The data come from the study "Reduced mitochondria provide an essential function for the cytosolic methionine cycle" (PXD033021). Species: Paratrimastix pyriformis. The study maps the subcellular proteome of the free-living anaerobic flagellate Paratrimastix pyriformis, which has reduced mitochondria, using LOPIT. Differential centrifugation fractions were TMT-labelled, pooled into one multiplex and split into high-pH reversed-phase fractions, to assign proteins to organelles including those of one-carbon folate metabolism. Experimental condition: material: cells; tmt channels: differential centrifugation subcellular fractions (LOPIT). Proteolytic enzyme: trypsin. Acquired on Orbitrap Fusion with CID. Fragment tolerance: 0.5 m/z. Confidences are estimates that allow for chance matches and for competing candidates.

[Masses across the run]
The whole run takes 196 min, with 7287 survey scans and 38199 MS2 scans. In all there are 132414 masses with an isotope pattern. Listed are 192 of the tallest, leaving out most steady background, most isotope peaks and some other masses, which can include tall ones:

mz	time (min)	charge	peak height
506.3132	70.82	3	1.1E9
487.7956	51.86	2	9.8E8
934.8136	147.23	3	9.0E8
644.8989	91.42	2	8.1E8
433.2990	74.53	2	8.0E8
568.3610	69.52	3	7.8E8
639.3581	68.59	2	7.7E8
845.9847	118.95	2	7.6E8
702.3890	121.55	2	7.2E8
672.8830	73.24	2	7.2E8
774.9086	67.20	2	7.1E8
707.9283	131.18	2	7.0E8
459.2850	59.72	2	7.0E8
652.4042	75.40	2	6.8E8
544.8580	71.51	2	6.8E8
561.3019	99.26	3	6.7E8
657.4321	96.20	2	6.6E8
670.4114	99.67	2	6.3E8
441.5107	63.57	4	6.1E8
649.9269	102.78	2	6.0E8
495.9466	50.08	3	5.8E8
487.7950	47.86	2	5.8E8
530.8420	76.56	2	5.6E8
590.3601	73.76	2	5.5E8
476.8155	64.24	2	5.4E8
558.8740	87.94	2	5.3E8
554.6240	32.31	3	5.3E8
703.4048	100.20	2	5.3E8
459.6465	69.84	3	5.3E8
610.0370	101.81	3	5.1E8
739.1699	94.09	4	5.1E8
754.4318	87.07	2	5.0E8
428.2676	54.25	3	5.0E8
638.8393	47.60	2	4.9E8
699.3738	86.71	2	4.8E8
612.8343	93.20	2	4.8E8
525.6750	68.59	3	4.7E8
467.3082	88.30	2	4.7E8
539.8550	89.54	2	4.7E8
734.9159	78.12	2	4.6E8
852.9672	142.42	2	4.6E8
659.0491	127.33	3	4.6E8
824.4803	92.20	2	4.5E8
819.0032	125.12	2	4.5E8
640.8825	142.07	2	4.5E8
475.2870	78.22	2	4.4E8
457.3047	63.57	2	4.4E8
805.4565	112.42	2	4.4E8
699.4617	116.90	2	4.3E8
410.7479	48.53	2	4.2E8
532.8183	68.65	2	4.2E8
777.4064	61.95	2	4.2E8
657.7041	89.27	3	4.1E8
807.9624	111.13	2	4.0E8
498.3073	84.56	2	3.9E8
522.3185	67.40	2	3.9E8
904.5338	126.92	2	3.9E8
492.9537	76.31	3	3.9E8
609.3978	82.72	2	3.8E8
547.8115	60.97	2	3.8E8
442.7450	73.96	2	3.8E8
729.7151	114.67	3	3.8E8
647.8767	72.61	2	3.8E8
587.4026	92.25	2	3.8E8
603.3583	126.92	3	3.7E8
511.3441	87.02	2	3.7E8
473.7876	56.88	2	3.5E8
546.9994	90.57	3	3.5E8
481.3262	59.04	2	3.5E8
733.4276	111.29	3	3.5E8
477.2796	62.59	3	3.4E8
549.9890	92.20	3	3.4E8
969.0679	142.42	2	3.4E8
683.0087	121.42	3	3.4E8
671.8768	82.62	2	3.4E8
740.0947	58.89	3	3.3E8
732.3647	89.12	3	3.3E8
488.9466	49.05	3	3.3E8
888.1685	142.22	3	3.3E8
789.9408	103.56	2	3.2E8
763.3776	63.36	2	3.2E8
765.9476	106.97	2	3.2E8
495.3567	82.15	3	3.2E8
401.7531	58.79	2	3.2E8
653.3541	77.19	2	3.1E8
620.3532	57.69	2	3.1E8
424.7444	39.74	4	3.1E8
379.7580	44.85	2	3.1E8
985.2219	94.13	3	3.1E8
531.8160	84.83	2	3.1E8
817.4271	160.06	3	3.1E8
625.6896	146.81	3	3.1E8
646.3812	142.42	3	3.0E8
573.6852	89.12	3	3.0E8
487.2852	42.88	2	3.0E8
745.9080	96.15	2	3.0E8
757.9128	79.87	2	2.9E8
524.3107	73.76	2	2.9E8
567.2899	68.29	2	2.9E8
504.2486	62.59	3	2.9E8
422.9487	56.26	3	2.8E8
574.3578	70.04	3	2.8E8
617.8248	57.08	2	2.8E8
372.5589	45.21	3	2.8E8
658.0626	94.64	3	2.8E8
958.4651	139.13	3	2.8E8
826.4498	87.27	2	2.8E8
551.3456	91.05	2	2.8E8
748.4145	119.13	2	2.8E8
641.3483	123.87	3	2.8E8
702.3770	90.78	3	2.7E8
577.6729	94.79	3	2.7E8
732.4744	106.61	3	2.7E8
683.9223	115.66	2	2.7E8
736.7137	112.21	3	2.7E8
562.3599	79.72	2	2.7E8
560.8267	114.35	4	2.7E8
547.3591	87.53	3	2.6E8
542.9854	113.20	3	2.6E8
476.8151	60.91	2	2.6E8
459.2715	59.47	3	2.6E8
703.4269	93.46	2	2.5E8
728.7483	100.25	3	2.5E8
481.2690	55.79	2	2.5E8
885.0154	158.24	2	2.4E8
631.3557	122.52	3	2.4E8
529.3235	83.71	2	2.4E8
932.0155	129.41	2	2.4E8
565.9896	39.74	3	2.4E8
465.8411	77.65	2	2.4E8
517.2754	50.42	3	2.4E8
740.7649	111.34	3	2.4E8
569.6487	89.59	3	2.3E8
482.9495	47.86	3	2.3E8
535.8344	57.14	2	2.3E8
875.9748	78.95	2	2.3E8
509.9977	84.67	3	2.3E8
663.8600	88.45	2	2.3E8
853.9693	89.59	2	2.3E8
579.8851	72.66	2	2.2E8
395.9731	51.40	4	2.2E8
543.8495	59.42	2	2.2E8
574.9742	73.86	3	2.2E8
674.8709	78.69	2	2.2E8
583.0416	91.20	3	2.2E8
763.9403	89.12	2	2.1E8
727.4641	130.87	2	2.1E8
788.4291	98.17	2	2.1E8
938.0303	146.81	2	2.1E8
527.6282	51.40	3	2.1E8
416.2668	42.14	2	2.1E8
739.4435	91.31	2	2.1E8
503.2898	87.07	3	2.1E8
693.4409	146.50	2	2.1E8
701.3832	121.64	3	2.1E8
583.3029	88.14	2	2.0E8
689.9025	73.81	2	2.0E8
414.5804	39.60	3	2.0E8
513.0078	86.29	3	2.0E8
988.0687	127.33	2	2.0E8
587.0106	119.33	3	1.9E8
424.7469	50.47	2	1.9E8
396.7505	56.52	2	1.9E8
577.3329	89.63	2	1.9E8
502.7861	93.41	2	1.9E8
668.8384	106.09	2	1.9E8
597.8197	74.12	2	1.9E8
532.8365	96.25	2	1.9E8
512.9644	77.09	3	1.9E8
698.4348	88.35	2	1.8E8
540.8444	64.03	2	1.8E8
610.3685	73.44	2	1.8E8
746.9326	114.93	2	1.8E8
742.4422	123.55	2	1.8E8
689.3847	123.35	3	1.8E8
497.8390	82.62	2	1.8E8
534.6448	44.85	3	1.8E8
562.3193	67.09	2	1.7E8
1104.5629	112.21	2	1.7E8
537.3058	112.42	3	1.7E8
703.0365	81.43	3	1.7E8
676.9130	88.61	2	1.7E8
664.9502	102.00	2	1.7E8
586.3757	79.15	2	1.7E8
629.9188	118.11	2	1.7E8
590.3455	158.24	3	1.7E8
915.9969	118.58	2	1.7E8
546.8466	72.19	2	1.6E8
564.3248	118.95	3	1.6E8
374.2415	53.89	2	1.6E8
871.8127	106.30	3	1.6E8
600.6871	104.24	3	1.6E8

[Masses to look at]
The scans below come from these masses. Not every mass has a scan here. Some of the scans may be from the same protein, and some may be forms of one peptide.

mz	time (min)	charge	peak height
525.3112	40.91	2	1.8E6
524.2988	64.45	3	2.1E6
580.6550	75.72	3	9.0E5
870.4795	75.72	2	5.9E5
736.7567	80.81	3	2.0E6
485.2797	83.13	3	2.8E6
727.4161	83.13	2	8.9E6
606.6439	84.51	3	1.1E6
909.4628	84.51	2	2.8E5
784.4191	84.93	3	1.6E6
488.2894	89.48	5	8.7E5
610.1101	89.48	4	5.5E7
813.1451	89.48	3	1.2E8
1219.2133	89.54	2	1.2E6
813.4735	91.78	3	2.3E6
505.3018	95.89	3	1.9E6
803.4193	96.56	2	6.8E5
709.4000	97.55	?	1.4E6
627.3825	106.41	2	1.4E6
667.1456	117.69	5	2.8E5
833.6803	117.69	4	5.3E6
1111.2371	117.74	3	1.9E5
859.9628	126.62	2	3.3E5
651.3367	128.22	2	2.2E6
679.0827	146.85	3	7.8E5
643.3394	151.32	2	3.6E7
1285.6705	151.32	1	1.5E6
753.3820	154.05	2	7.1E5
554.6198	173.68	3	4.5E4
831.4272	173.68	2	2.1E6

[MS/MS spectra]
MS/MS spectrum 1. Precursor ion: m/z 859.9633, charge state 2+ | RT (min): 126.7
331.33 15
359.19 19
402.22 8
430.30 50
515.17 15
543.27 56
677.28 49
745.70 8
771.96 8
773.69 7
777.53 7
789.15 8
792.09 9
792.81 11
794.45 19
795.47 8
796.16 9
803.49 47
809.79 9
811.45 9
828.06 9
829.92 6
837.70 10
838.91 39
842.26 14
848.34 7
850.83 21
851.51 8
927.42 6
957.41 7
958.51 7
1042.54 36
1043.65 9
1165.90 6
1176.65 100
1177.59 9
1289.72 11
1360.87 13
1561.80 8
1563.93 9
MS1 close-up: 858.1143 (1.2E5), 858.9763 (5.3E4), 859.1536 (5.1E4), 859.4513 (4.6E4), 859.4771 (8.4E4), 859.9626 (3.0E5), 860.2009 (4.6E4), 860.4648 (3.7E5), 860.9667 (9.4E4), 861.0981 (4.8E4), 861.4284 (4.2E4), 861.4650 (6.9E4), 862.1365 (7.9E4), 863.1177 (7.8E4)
Peaks accounted for:
ion	m/z
y5	677.28
y10	1176.65
y11 +I	1289.72
y12 +A	1360.87
b1 +(tmt)-E	359.19
b2 +A	430.30
b3 +I	543.27
b7	927.42
b8 +D	1042.54
b12++	794.45
a1	331.33
a2	402.22
a3	515.17
parent-H2O++	850.83
b8 iso1	1043.65
y10 iso1	1177.59
ID: (tmt)-EAIPTGEDFIERL (confidence 99%)

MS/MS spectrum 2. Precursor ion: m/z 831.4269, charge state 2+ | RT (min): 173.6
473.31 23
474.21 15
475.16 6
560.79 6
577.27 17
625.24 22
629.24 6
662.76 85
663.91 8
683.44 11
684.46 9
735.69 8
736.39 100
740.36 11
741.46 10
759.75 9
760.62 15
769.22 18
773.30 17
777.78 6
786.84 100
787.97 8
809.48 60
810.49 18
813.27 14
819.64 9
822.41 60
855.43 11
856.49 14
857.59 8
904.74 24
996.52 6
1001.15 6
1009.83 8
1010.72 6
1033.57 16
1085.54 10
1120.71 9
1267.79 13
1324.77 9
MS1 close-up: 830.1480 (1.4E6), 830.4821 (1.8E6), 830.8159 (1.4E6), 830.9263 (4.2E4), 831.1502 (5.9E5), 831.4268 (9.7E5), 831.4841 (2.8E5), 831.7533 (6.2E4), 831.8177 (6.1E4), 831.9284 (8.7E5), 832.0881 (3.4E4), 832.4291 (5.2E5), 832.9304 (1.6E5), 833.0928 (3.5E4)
Peaks accounted for:
ion	m/z
y6	629.24
y10	1085.54
b3 +(tmt)-AYL	577.27
b5 +PV	773.30
b6 +M	904.74
b7 +E	1033.57
b8 +S	1120.71
b9 +F	1267.79
b10 +G	1324.77
y7-H2O	740.36
parent-H2O++	822.41
ID: (tmt)-AYLPVMESFGFTA (confidence 99%)

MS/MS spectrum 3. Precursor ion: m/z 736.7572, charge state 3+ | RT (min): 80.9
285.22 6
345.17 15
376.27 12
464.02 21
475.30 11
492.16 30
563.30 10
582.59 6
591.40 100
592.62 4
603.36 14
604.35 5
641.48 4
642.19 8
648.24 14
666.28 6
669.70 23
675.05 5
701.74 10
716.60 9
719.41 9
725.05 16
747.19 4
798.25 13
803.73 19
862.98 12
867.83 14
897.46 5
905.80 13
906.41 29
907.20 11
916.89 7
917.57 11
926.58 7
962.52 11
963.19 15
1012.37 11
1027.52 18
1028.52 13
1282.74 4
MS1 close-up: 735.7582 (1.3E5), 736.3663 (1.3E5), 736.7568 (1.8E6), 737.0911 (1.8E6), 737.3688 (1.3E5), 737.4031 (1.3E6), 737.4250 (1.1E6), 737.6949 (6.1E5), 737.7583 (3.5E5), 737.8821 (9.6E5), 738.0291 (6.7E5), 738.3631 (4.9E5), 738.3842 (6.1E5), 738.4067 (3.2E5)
Peaks accounted for:
ion	m/z
y1 +K(tmt)	376.27
y2 +V	475.30
y3 +Q	603.36
y4 +L	716.60
y6 +PL	926.58
y6++	464.02
y12++	798.25
y13++ +E	862.98
y14++ +S	906.41
y15++ +I	962.52
y16++ +V	1012.37
y16+++	675.05
b3 +GQV	285.22
b9	1027.52
b12 +PGT	1282.74
b14++ +PL	747.19
b15++ +L	803.73
b16++ +Q	867.83
b17++ +V	916.89
b11++ or y9++	591.40
y15+++ or b12++	642.19
y3 iso1	604.35
b9 iso1	1028.52
ID: GQVISEEQRPGTPLLQVK(tmt) (confidence 99%)

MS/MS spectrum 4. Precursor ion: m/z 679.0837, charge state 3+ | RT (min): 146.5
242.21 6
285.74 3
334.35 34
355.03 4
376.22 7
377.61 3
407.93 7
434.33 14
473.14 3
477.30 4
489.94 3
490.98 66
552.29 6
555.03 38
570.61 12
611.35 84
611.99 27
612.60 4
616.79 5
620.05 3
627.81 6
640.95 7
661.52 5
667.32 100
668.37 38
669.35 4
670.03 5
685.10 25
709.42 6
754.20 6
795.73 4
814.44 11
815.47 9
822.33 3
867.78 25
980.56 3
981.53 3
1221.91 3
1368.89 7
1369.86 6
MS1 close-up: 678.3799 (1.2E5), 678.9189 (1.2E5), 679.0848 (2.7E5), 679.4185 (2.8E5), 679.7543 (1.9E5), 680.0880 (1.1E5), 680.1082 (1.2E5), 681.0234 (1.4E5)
Peaks accounted for: no assignments
ID: unidentified

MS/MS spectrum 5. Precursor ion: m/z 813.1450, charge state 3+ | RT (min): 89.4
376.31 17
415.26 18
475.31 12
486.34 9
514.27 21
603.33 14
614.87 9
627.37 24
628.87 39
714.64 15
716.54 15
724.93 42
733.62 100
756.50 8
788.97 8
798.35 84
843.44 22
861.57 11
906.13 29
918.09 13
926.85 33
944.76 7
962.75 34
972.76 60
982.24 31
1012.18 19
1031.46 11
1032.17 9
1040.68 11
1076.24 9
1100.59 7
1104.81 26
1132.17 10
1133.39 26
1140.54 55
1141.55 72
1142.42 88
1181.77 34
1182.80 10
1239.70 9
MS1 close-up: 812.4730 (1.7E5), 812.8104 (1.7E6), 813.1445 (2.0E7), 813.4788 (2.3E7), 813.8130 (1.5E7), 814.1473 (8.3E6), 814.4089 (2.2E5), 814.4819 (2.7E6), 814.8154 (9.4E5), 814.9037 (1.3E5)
Relative to scan 3, the neutral mass is about 229.16 Da heavier. The peaks in common include that scan's y2, y3, y4, y6, y12++, y14++, y15++ and y16++. Moved by the same mass, divided by the ion's charge: scan 3's b3 to 514.27, b14++ to 861.57, b15++ to 918.09, b16++ to 982.24, b17++ to 1031.46.
Peaks accounted for:
ion	m/z
y1 +K(tmt)	376.31
y2 +V	475.31
y3 +Q	603.33
y4 +L	716.54
y6 +PL	926.85
y9 +PGT	1181.77
y11++ +QR	733.62
y12++ +E	798.35
y14++ +SE	906.13
y15++ +I	962.75
y16++ +V	1012.18
y17++ +Q	1076.24
b2 +(tmt)-GQ	415.26
b3 +V	514.27
b4 +I	627.37
b5 +S	714.64
b6 +E	843.44
b8 +EQ	1100.59
b9++ +R	628.87
b12++ +PGT	756.50
b14++ +PL	861.57
b15++ +L	918.09
b16++ +Q	982.24
b17++ +V	1031.46
y12-H2O++	788.97
a3	486.34
y9 iso1	1182.80
ID: (tmt)-GQVISEEQRPGTPLLQVK(tmt) (confidence 99%)

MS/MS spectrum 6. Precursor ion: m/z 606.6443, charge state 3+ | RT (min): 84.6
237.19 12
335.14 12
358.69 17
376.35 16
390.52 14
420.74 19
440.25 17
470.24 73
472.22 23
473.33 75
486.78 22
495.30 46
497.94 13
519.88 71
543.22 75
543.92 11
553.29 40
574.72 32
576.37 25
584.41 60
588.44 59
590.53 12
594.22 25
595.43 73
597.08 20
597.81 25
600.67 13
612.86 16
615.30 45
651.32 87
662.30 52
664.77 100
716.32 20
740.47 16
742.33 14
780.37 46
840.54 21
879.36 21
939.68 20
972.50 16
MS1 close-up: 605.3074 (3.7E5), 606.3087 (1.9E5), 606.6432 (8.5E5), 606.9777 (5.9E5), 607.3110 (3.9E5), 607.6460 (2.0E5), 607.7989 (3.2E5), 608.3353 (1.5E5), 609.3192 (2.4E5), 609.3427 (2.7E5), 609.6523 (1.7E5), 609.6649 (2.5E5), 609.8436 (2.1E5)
Peaks accounted for:
ion	m/z
y2 +C(cam)R	335.14
y3 +C(cam)	495.30
y4 +V	594.22
y5 +G	651.32
y6 +E	780.37
y7 +V	879.36
y7++	440.25
b5	615.30
b8 +PGA	840.54
b8++	420.74
b9 +V	939.68
b9++	470.24
b10++ +V	519.88
b11++ +E	584.41
b12++ +G	612.86
b13++ +V	662.30
b14++ +C(cam)	742.33
y4-H2O	576.37
parent-H2O+++	600.67
ID: (tmt)-GAASVPGAVVEGVC(cam)C(cam)R (confidence 99%)

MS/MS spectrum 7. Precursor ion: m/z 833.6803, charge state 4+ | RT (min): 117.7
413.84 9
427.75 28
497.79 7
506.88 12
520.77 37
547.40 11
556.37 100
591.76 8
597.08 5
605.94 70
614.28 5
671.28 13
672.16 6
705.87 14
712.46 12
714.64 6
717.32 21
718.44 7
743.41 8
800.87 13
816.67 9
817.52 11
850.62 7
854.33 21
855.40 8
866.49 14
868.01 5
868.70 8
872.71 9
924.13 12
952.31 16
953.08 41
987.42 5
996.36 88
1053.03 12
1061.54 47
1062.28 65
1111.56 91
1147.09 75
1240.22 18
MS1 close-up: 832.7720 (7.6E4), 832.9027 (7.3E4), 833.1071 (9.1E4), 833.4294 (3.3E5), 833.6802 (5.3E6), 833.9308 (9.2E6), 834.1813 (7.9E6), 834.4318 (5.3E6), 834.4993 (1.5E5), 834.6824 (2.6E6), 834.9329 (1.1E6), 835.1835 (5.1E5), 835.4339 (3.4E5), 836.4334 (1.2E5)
Peaks accounted for:
ion	m/z
y6	712.46
y9++ +GTK(tmt)	614.28
y13++	866.49
y15++ +GD	952.31
y16++ +S	996.36
y17++ +M	1061.54
y19++ +AV	1147.09
y21+++ +HW	872.71
b4	717.32
b5 +H	854.33
b5++	427.75
b6++ +W	520.77
b7 +A	1111.56
b7++	556.37
b8++ +V	605.94
b9++ +M	671.28
b12++ +SGD	800.87
b13++ +V	850.62
b11++ or y11++	743.41
y14++ or b14++	924.13
b4 iso1	718.44
b5 iso1	855.40
ID: (tmt)-C(cam)VLDHWAVMSGDVFEEGTK(tmt)PNQVVR (confidence 99%)

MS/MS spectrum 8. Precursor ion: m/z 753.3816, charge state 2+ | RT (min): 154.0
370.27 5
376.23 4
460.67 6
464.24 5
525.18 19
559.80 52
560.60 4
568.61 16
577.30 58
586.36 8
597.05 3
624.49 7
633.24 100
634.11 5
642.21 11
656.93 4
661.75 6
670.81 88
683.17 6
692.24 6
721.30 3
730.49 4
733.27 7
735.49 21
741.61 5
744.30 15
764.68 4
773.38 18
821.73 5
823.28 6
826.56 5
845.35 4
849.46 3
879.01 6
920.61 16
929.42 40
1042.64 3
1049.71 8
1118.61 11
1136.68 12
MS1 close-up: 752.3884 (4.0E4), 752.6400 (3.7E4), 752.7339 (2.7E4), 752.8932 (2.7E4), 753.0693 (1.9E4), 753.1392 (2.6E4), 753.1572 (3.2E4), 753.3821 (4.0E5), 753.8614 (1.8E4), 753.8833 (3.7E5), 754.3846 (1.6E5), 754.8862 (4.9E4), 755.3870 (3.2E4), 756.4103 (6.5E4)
Against scan 2, the neutral mass is about 156.09 Da lighter. The peaks in common include scan 2's b3 and b5. Shifted by that mass: scan 2's y10 to 929.42 (y8 here).
Peaks accounted for:
ion	m/z
y3 +FGF	370.27
y5 +ES	586.36
y6 +M(ox)	733.27
y8 +PV	929.42
y9 +L	1042.64
b2 +(tmt)-AY	464.24
b3 +L	577.30
b5 +PV	773.38
b6 +M(ox)	920.61
b7 +E	1049.71
b8 +S	1136.68
b8-H2O	1118.61
parent-H2O++	744.30
ID: (tmt)-AYLPVM(ox)ESFGF (confidence 99%)

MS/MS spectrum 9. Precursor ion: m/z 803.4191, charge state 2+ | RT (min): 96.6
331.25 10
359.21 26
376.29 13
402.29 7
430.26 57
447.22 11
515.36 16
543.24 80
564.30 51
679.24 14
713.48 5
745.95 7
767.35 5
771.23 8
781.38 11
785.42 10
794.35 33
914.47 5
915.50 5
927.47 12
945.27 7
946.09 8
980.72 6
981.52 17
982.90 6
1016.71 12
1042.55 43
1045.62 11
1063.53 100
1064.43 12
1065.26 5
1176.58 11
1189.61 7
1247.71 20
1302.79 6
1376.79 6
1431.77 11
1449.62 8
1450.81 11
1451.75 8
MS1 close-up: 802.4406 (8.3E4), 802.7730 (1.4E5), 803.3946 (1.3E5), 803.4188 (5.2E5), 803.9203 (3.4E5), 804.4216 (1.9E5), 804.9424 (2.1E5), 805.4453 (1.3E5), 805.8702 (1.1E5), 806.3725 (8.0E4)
Compared with scan 1, this peptide measures about 113.09 Da lighter. Shared peaks include that scan's b1, b2, b3, b7 and b8. Moved by the same mass: that scan's y5 to 564.30 (y4 here), y10 to 1063.53 (y9 here), y11 to 1176.58 (y10 here), y12 to 1247.71 (y11 here).
Peaks accounted for:
ion	m/z
y4	564.30
y5 +D	679.24
y9	1063.53
y10 +I	1176.58
y11 +A	1247.71
b1 +(tmt)-E	359.21
b2 +A	430.26
b3 +I	543.24
b7	927.47
b8 +D	1042.55
b9 +F	1189.61
b10 +I	1302.79
b11 +E	1431.77
b6-NH3	781.38
a1	331.25
a2	402.29
a3	515.36
a5	713.48
parent-H2O++	794.35
y9 iso1	1064.43
ID: (tmt)-EAIPTGEDFIER (confidence 99%)

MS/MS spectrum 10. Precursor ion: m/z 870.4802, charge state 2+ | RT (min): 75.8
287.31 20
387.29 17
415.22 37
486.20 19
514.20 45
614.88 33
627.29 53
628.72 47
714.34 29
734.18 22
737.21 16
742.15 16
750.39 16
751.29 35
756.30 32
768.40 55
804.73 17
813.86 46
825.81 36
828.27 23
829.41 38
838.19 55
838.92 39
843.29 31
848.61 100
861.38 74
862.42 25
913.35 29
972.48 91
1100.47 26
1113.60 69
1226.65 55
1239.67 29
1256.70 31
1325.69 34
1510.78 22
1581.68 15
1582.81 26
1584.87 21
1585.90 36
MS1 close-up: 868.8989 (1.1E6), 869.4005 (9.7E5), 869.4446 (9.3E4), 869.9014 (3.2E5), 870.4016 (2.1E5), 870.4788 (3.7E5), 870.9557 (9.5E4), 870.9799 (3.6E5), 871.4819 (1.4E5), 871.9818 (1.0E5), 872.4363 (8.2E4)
Against scan 5, this peptide measures about 697.47 Da lighter. Recurring here: that scan's b2, b3, b4, b5, b6, b8, b9++ and b12++.
Peaks accounted for:
ion	m/z
y7	768.40
y10 +SEE	1113.60
y11 +I	1226.65
y12 +V	1325.69
b1 +(tmt)-G	287.31
b2 +Q	415.22
b3 +V	514.20
b4 +I	627.29
b5 +S	714.34
b6 +E	843.29
b7 +E	972.48
b8 +Q	1100.47
b9 +R	1256.70
b9++	628.72
b12++ +PGT	756.30
y7-H2O	750.39
b9-NH3	1239.67
a3	486.20
y4 or a2	387.29
parent-H2O++	861.38
ID: (tmt)-GQVISEEQRPGTPL (confidence 99%)

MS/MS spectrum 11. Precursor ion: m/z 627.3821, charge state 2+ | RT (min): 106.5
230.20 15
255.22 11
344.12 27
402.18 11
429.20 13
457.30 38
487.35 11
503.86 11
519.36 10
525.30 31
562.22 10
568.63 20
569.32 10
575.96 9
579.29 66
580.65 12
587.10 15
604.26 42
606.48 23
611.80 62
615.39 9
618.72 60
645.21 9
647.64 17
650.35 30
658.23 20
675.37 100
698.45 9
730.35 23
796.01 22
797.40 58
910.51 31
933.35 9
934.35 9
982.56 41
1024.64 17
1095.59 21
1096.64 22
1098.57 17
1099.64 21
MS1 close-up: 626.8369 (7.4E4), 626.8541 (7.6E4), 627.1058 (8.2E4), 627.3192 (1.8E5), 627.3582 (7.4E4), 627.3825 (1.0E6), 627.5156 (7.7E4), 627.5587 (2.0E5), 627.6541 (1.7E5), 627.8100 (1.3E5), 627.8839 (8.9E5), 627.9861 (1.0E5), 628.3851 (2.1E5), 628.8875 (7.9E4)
Peaks accounted for:
ion	m/z
y5	579.29
y6 +A	650.35
y7 +F	797.40
y8 +L	910.51
b1 +(tmt)-N	344.12
b2 +L	457.30
b3 +F	604.26
b4 +A	675.37
b7 +PPL	982.56
a2	429.20
parent-H2O++	618.72
ID: (tmt)-NLFAPPLPR (confidence 99%)

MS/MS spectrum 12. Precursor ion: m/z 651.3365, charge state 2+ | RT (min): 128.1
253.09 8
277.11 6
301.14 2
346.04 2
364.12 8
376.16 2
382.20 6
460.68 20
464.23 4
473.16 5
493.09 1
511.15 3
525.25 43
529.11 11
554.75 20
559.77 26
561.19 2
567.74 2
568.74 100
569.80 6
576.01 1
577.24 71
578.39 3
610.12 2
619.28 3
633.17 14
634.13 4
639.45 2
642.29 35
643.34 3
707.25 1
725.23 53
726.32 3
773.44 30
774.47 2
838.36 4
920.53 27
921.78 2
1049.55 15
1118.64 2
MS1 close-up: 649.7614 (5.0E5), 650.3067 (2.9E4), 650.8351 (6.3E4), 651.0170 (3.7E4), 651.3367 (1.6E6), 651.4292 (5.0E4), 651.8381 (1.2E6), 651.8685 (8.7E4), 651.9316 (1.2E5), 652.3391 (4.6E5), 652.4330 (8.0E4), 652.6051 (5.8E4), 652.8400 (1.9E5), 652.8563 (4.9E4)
Compared with scan 8, the neutral mass is about 204.09 Da lighter. Recurring here: that scan's b2, b3, b5, b6 and b7. Moved by the same mass: scan 8's y5 to 382.20 (y3 here), y6 to 529.11 (y4 here), y8 to 725.23 (y6 here), y9 to 838.36 (y7 here).
Peaks accounted for:
ion	m/z
y2 +SF	253.09
y3 +E	382.20
y4 +M(ox)	529.11
y6 +PV	725.23
y7 +L	838.36
b1 +(tmt)-A	301.14
b2 +Y	464.23
b3 +L	577.24
b5 +PV	773.44
b6 +M(ox)	920.53
b7 +E	1049.55
y3-H2O	364.12
y4-H2O	511.15
y6-H2O	707.25
parent-H2O++	642.29
b3 iso1	578.39
y6 iso1	726.32
b5 iso1	774.47
ID: (tmt)-AYLPVM(ox)ESF (confidence 99%)

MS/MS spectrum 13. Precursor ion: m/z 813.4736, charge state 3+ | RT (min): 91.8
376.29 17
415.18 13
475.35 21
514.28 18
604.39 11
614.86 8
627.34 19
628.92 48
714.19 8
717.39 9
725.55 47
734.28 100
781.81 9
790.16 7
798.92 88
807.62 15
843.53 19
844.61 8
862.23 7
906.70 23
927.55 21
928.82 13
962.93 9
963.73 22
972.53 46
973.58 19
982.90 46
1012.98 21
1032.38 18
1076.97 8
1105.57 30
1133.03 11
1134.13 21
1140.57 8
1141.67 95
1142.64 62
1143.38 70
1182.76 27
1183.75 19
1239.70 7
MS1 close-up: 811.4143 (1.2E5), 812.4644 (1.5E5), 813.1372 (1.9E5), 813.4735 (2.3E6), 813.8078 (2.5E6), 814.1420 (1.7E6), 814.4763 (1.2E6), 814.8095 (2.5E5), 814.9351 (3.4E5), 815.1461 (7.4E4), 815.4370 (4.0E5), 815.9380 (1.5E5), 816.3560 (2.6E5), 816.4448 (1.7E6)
Against scan 5, the neutral mass is about 0.99 Da heavier. Recurring here: that scan's b2, b3, b4, b6, b9++, y1, y2 and y15++.
Peaks accounted for:
ion	m/z
y1 +K(tmt)	376.29
y2 +V	475.35
y3 +Q(deam)	604.39
y4 +L	717.39
y6 +PL	927.55
y9 +PGT	1182.76
y11++ +QR	734.28
y12++ +E	798.92
y14++ +SE	906.70
y15++ +I	962.93
y16++ +V	1012.98
y17++ +Q	1076.97
b2 +(tmt)-GQ	415.18
b3 +V	514.28
b4 +I	627.34
b6 +SE	843.53
b7 +E	972.53
b9++ +QR	628.92
b16++	982.90
b17++ +V	1032.38
b9-NH3	1239.70
parent-H2O+++	807.62
b6 iso1	844.61
b7 iso1	973.58
y9 iso1	1183.75
ID: (tmt)-GQVISEEQRPGTPLLQ(deam)VK(tmt) (confidence 99%)

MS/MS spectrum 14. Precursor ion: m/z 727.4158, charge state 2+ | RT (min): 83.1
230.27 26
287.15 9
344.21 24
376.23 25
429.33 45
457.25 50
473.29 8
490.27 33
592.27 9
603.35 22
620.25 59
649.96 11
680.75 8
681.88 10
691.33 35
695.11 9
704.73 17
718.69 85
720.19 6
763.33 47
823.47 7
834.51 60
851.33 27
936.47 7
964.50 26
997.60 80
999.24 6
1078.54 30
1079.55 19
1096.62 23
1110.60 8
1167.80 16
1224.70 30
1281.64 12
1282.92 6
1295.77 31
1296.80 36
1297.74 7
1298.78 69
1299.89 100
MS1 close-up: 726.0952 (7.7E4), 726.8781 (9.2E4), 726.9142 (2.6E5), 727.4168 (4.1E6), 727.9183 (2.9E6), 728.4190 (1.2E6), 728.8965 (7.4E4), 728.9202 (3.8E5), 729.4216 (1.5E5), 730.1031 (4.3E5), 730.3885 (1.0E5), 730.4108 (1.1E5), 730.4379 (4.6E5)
Peaks accounted for:
ion	m/z
y1 +K(tmt)	376.23
y2 +N	490.27
y3 +L	603.35
y4 +C(cam)	763.33
y5 +A	834.51
y6 +Y	997.60
y7 +I	1110.60
b1 +(tmt)-G	287.15
b2 +G	344.21
b3 +I	457.25
b4 +Y	620.25
b5 +A	691.33
b6 +C(cam)	851.33
b7 +L	964.50
b8 +N	1078.54
y2-NH3	473.29
a3	429.33
a6	823.47
a7	936.47
parent-H2O++	718.69
b8 iso1	1079.55
ID: (tmt)-GGIYAC(cam)LNK(tmt) (confidence 99%)

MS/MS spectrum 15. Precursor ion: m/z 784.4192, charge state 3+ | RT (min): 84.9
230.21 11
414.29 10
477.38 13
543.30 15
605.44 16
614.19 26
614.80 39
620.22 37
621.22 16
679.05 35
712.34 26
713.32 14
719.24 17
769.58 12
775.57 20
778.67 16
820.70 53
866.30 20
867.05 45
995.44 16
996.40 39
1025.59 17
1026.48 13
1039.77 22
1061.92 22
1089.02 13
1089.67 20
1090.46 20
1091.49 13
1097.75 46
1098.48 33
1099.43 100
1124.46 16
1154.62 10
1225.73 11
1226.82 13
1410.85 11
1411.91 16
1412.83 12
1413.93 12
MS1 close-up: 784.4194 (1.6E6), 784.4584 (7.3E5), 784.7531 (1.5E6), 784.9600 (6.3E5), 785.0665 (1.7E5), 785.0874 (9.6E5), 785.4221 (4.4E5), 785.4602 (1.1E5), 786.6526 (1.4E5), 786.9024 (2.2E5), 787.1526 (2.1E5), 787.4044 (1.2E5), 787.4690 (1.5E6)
Peaks accounted for:
ion	m/z
y6	712.34
y9++ +GTK(tmt)	614.80
y10++ +E	679.05
y16++	996.40
b4	620.22
b5 +V	719.24
b7 +FE	995.44
b8 +E	1124.46
b11++ +GTK(tmt)	820.70
b15++	1039.77
b16++ +V	1089.02
y9-H2O++	605.44
b6 or y13++	866.30
parent-H2O+++	778.67
b4 iso1	621.22
y6 iso1	713.32
ID: (tmt)-MSGDVFEEGTK(tmt)PNQVVR (confidence 99%)

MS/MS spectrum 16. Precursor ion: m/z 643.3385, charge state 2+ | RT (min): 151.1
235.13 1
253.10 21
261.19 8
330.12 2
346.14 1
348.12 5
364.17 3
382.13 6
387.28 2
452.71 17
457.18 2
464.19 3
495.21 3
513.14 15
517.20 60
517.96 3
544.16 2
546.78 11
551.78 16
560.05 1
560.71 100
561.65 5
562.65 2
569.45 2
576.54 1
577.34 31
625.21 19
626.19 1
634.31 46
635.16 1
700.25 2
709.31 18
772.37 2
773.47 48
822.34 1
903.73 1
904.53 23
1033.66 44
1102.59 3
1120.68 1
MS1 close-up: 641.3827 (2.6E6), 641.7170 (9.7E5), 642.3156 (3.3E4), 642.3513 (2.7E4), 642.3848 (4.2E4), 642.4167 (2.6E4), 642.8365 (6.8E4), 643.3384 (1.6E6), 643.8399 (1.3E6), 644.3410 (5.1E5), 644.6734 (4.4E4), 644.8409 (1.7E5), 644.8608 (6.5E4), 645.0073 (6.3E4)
Against scan 12, the neutral mass is about 16.00 Da lighter. The peaks in common include that scan's b2, b3, b5, y2 and y3. Shifted by that mass: that scan's b6 to 904.53, b7 to 1033.66, y4 to 513.14, y6 to 709.31.
Peaks accounted for:
ion	m/z
y2 +SF	253.10
y3 +E	382.13
y4 +M	513.14
y6 +PV	709.31
b2 +(tmt)-AY	464.19
b3 +L	577.34
b5 +PV	773.47
b6 +M	904.53
b7 +E	1033.66
b8 +S	1120.68
y3-H2O	364.17
y4-H2O	495.21
b8-H2O	1102.59
parent-H2O++	634.31
ID: (tmt)-AYLPVMESF (confidence 99%)

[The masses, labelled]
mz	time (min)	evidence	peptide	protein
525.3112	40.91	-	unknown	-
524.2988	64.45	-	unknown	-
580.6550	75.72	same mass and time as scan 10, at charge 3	(tmt)-GQVISEEQRPGTPL	Elongation factor 2 (A0ABQ8UCI6)
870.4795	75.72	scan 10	(tmt)-GQVISEEQRPGTPL	Elongation factor 2 (A0ABQ8UCI6)
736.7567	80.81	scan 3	GQVISEEQRPGTPLLQVK(tmt)	Elongation factor 2 (A0ABQ8UCI6)
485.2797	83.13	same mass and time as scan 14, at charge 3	(tmt)-GGIYAC(cam)LNK(tmt)	Elongation factor 2 (A0ABQ8UCI6)
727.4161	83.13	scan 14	(tmt)-GGIYAC(cam)LNK(tmt)	Elongation factor 2 (A0ABQ8UCI6)
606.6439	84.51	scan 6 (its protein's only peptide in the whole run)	(tmt)-GAASVPGAVVEGVC(cam)C(cam)R	LOG family protein YvdD (A0ABQ8UK35) (rests on one peptide)
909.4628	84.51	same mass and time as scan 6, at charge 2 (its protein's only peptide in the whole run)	(tmt)-GAASVPGAVVEGVC(cam)C(cam)R	LOG family protein YvdD (A0ABQ8UK35) (rests on one peptide)
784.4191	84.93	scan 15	(tmt)-MSGDVFEEGTK(tmt)PNQVVR	Elongation factor 2 (A0ABQ8UCI6)
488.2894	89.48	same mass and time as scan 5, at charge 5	(tmt)-GQVISEEQRPGTPLLQVK(tmt)	Elongation factor 2 (A0ABQ8UCI6)
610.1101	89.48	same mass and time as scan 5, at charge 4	(tmt)-GQVISEEQRPGTPLLQVK(tmt)	Elongation factor 2 (A0ABQ8UCI6)
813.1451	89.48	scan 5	(tmt)-GQVISEEQRPGTPLLQVK(tmt)	Elongation factor 2 (A0ABQ8UCI6)
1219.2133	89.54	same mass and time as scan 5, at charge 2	(tmt)-GQVISEEQRPGTPLLQVK(tmt)	Elongation factor 2 (A0ABQ8UCI6)
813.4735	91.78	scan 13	(tmt)-GQVISEEQRPGTPLLQ(deam)VK(tmt)	Elongation factor 2 (A0ABQ8UCI6)
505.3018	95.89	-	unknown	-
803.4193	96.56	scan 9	(tmt)-EAIPTGEDFIER	Elongation factor 2 (A0ABQ8UCI6)
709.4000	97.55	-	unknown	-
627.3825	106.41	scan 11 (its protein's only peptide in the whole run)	(tmt)-NLFAPPLPR	Transmembrane protein 115 (A0ABQ8UQ02) (rests on one peptide)
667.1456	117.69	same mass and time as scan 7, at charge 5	(tmt)-C(cam)VLDHWAVMSGDVFEEGTK(tmt)PNQVVR	Elongation factor 2 (A0ABQ8UCI6)
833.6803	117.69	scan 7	(tmt)-C(cam)VLDHWAVMSGDVFEEGTK(tmt)PNQVVR	Elongation factor 2 (A0ABQ8UCI6)
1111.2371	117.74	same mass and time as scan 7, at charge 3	(tmt)-C(cam)VLDHWAVMSGDVFEEGTK(tmt)PNQVVR	Elongation factor 2 (A0ABQ8UCI6)
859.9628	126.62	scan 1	(tmt)-EAIPTGEDFIERL	Elongation factor 2 (A0ABQ8UCI6)
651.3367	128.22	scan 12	(tmt)-AYLPVM(ox)ESF	Elongation factor 2 (A0ABQ8UCI6)
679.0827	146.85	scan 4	unknown	-
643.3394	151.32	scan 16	(tmt)-AYLPVMESF	Elongation factor 2 (A0ABQ8UCI6)
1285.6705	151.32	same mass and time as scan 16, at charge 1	(tmt)-AYLPVMESF	Elongation factor 2 (A0ABQ8UCI6)
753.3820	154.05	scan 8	(tmt)-AYLPVM(ox)ESFGF	Elongation factor 2 (A0ABQ8UCI6)
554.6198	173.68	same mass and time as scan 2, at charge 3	(tmt)-AYLPVMESFGFTA	Elongation factor 2 (A0ABQ8UCI6)
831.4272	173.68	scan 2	(tmt)-AYLPVMESFGFTA	Elongation factor 2 (A0ABQ8UCI6)

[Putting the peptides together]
- Scans 1, 2, 3, 5, 7, 8, 9, 10, 12, 13, 14, 15 and 16: 10 peptides of Elongation factor 2 (PAPYR_8680, A0ABQ8UCI6). These scans cover residues 801-809, 812-842, 856-880 and 890-902 of its 902 residues.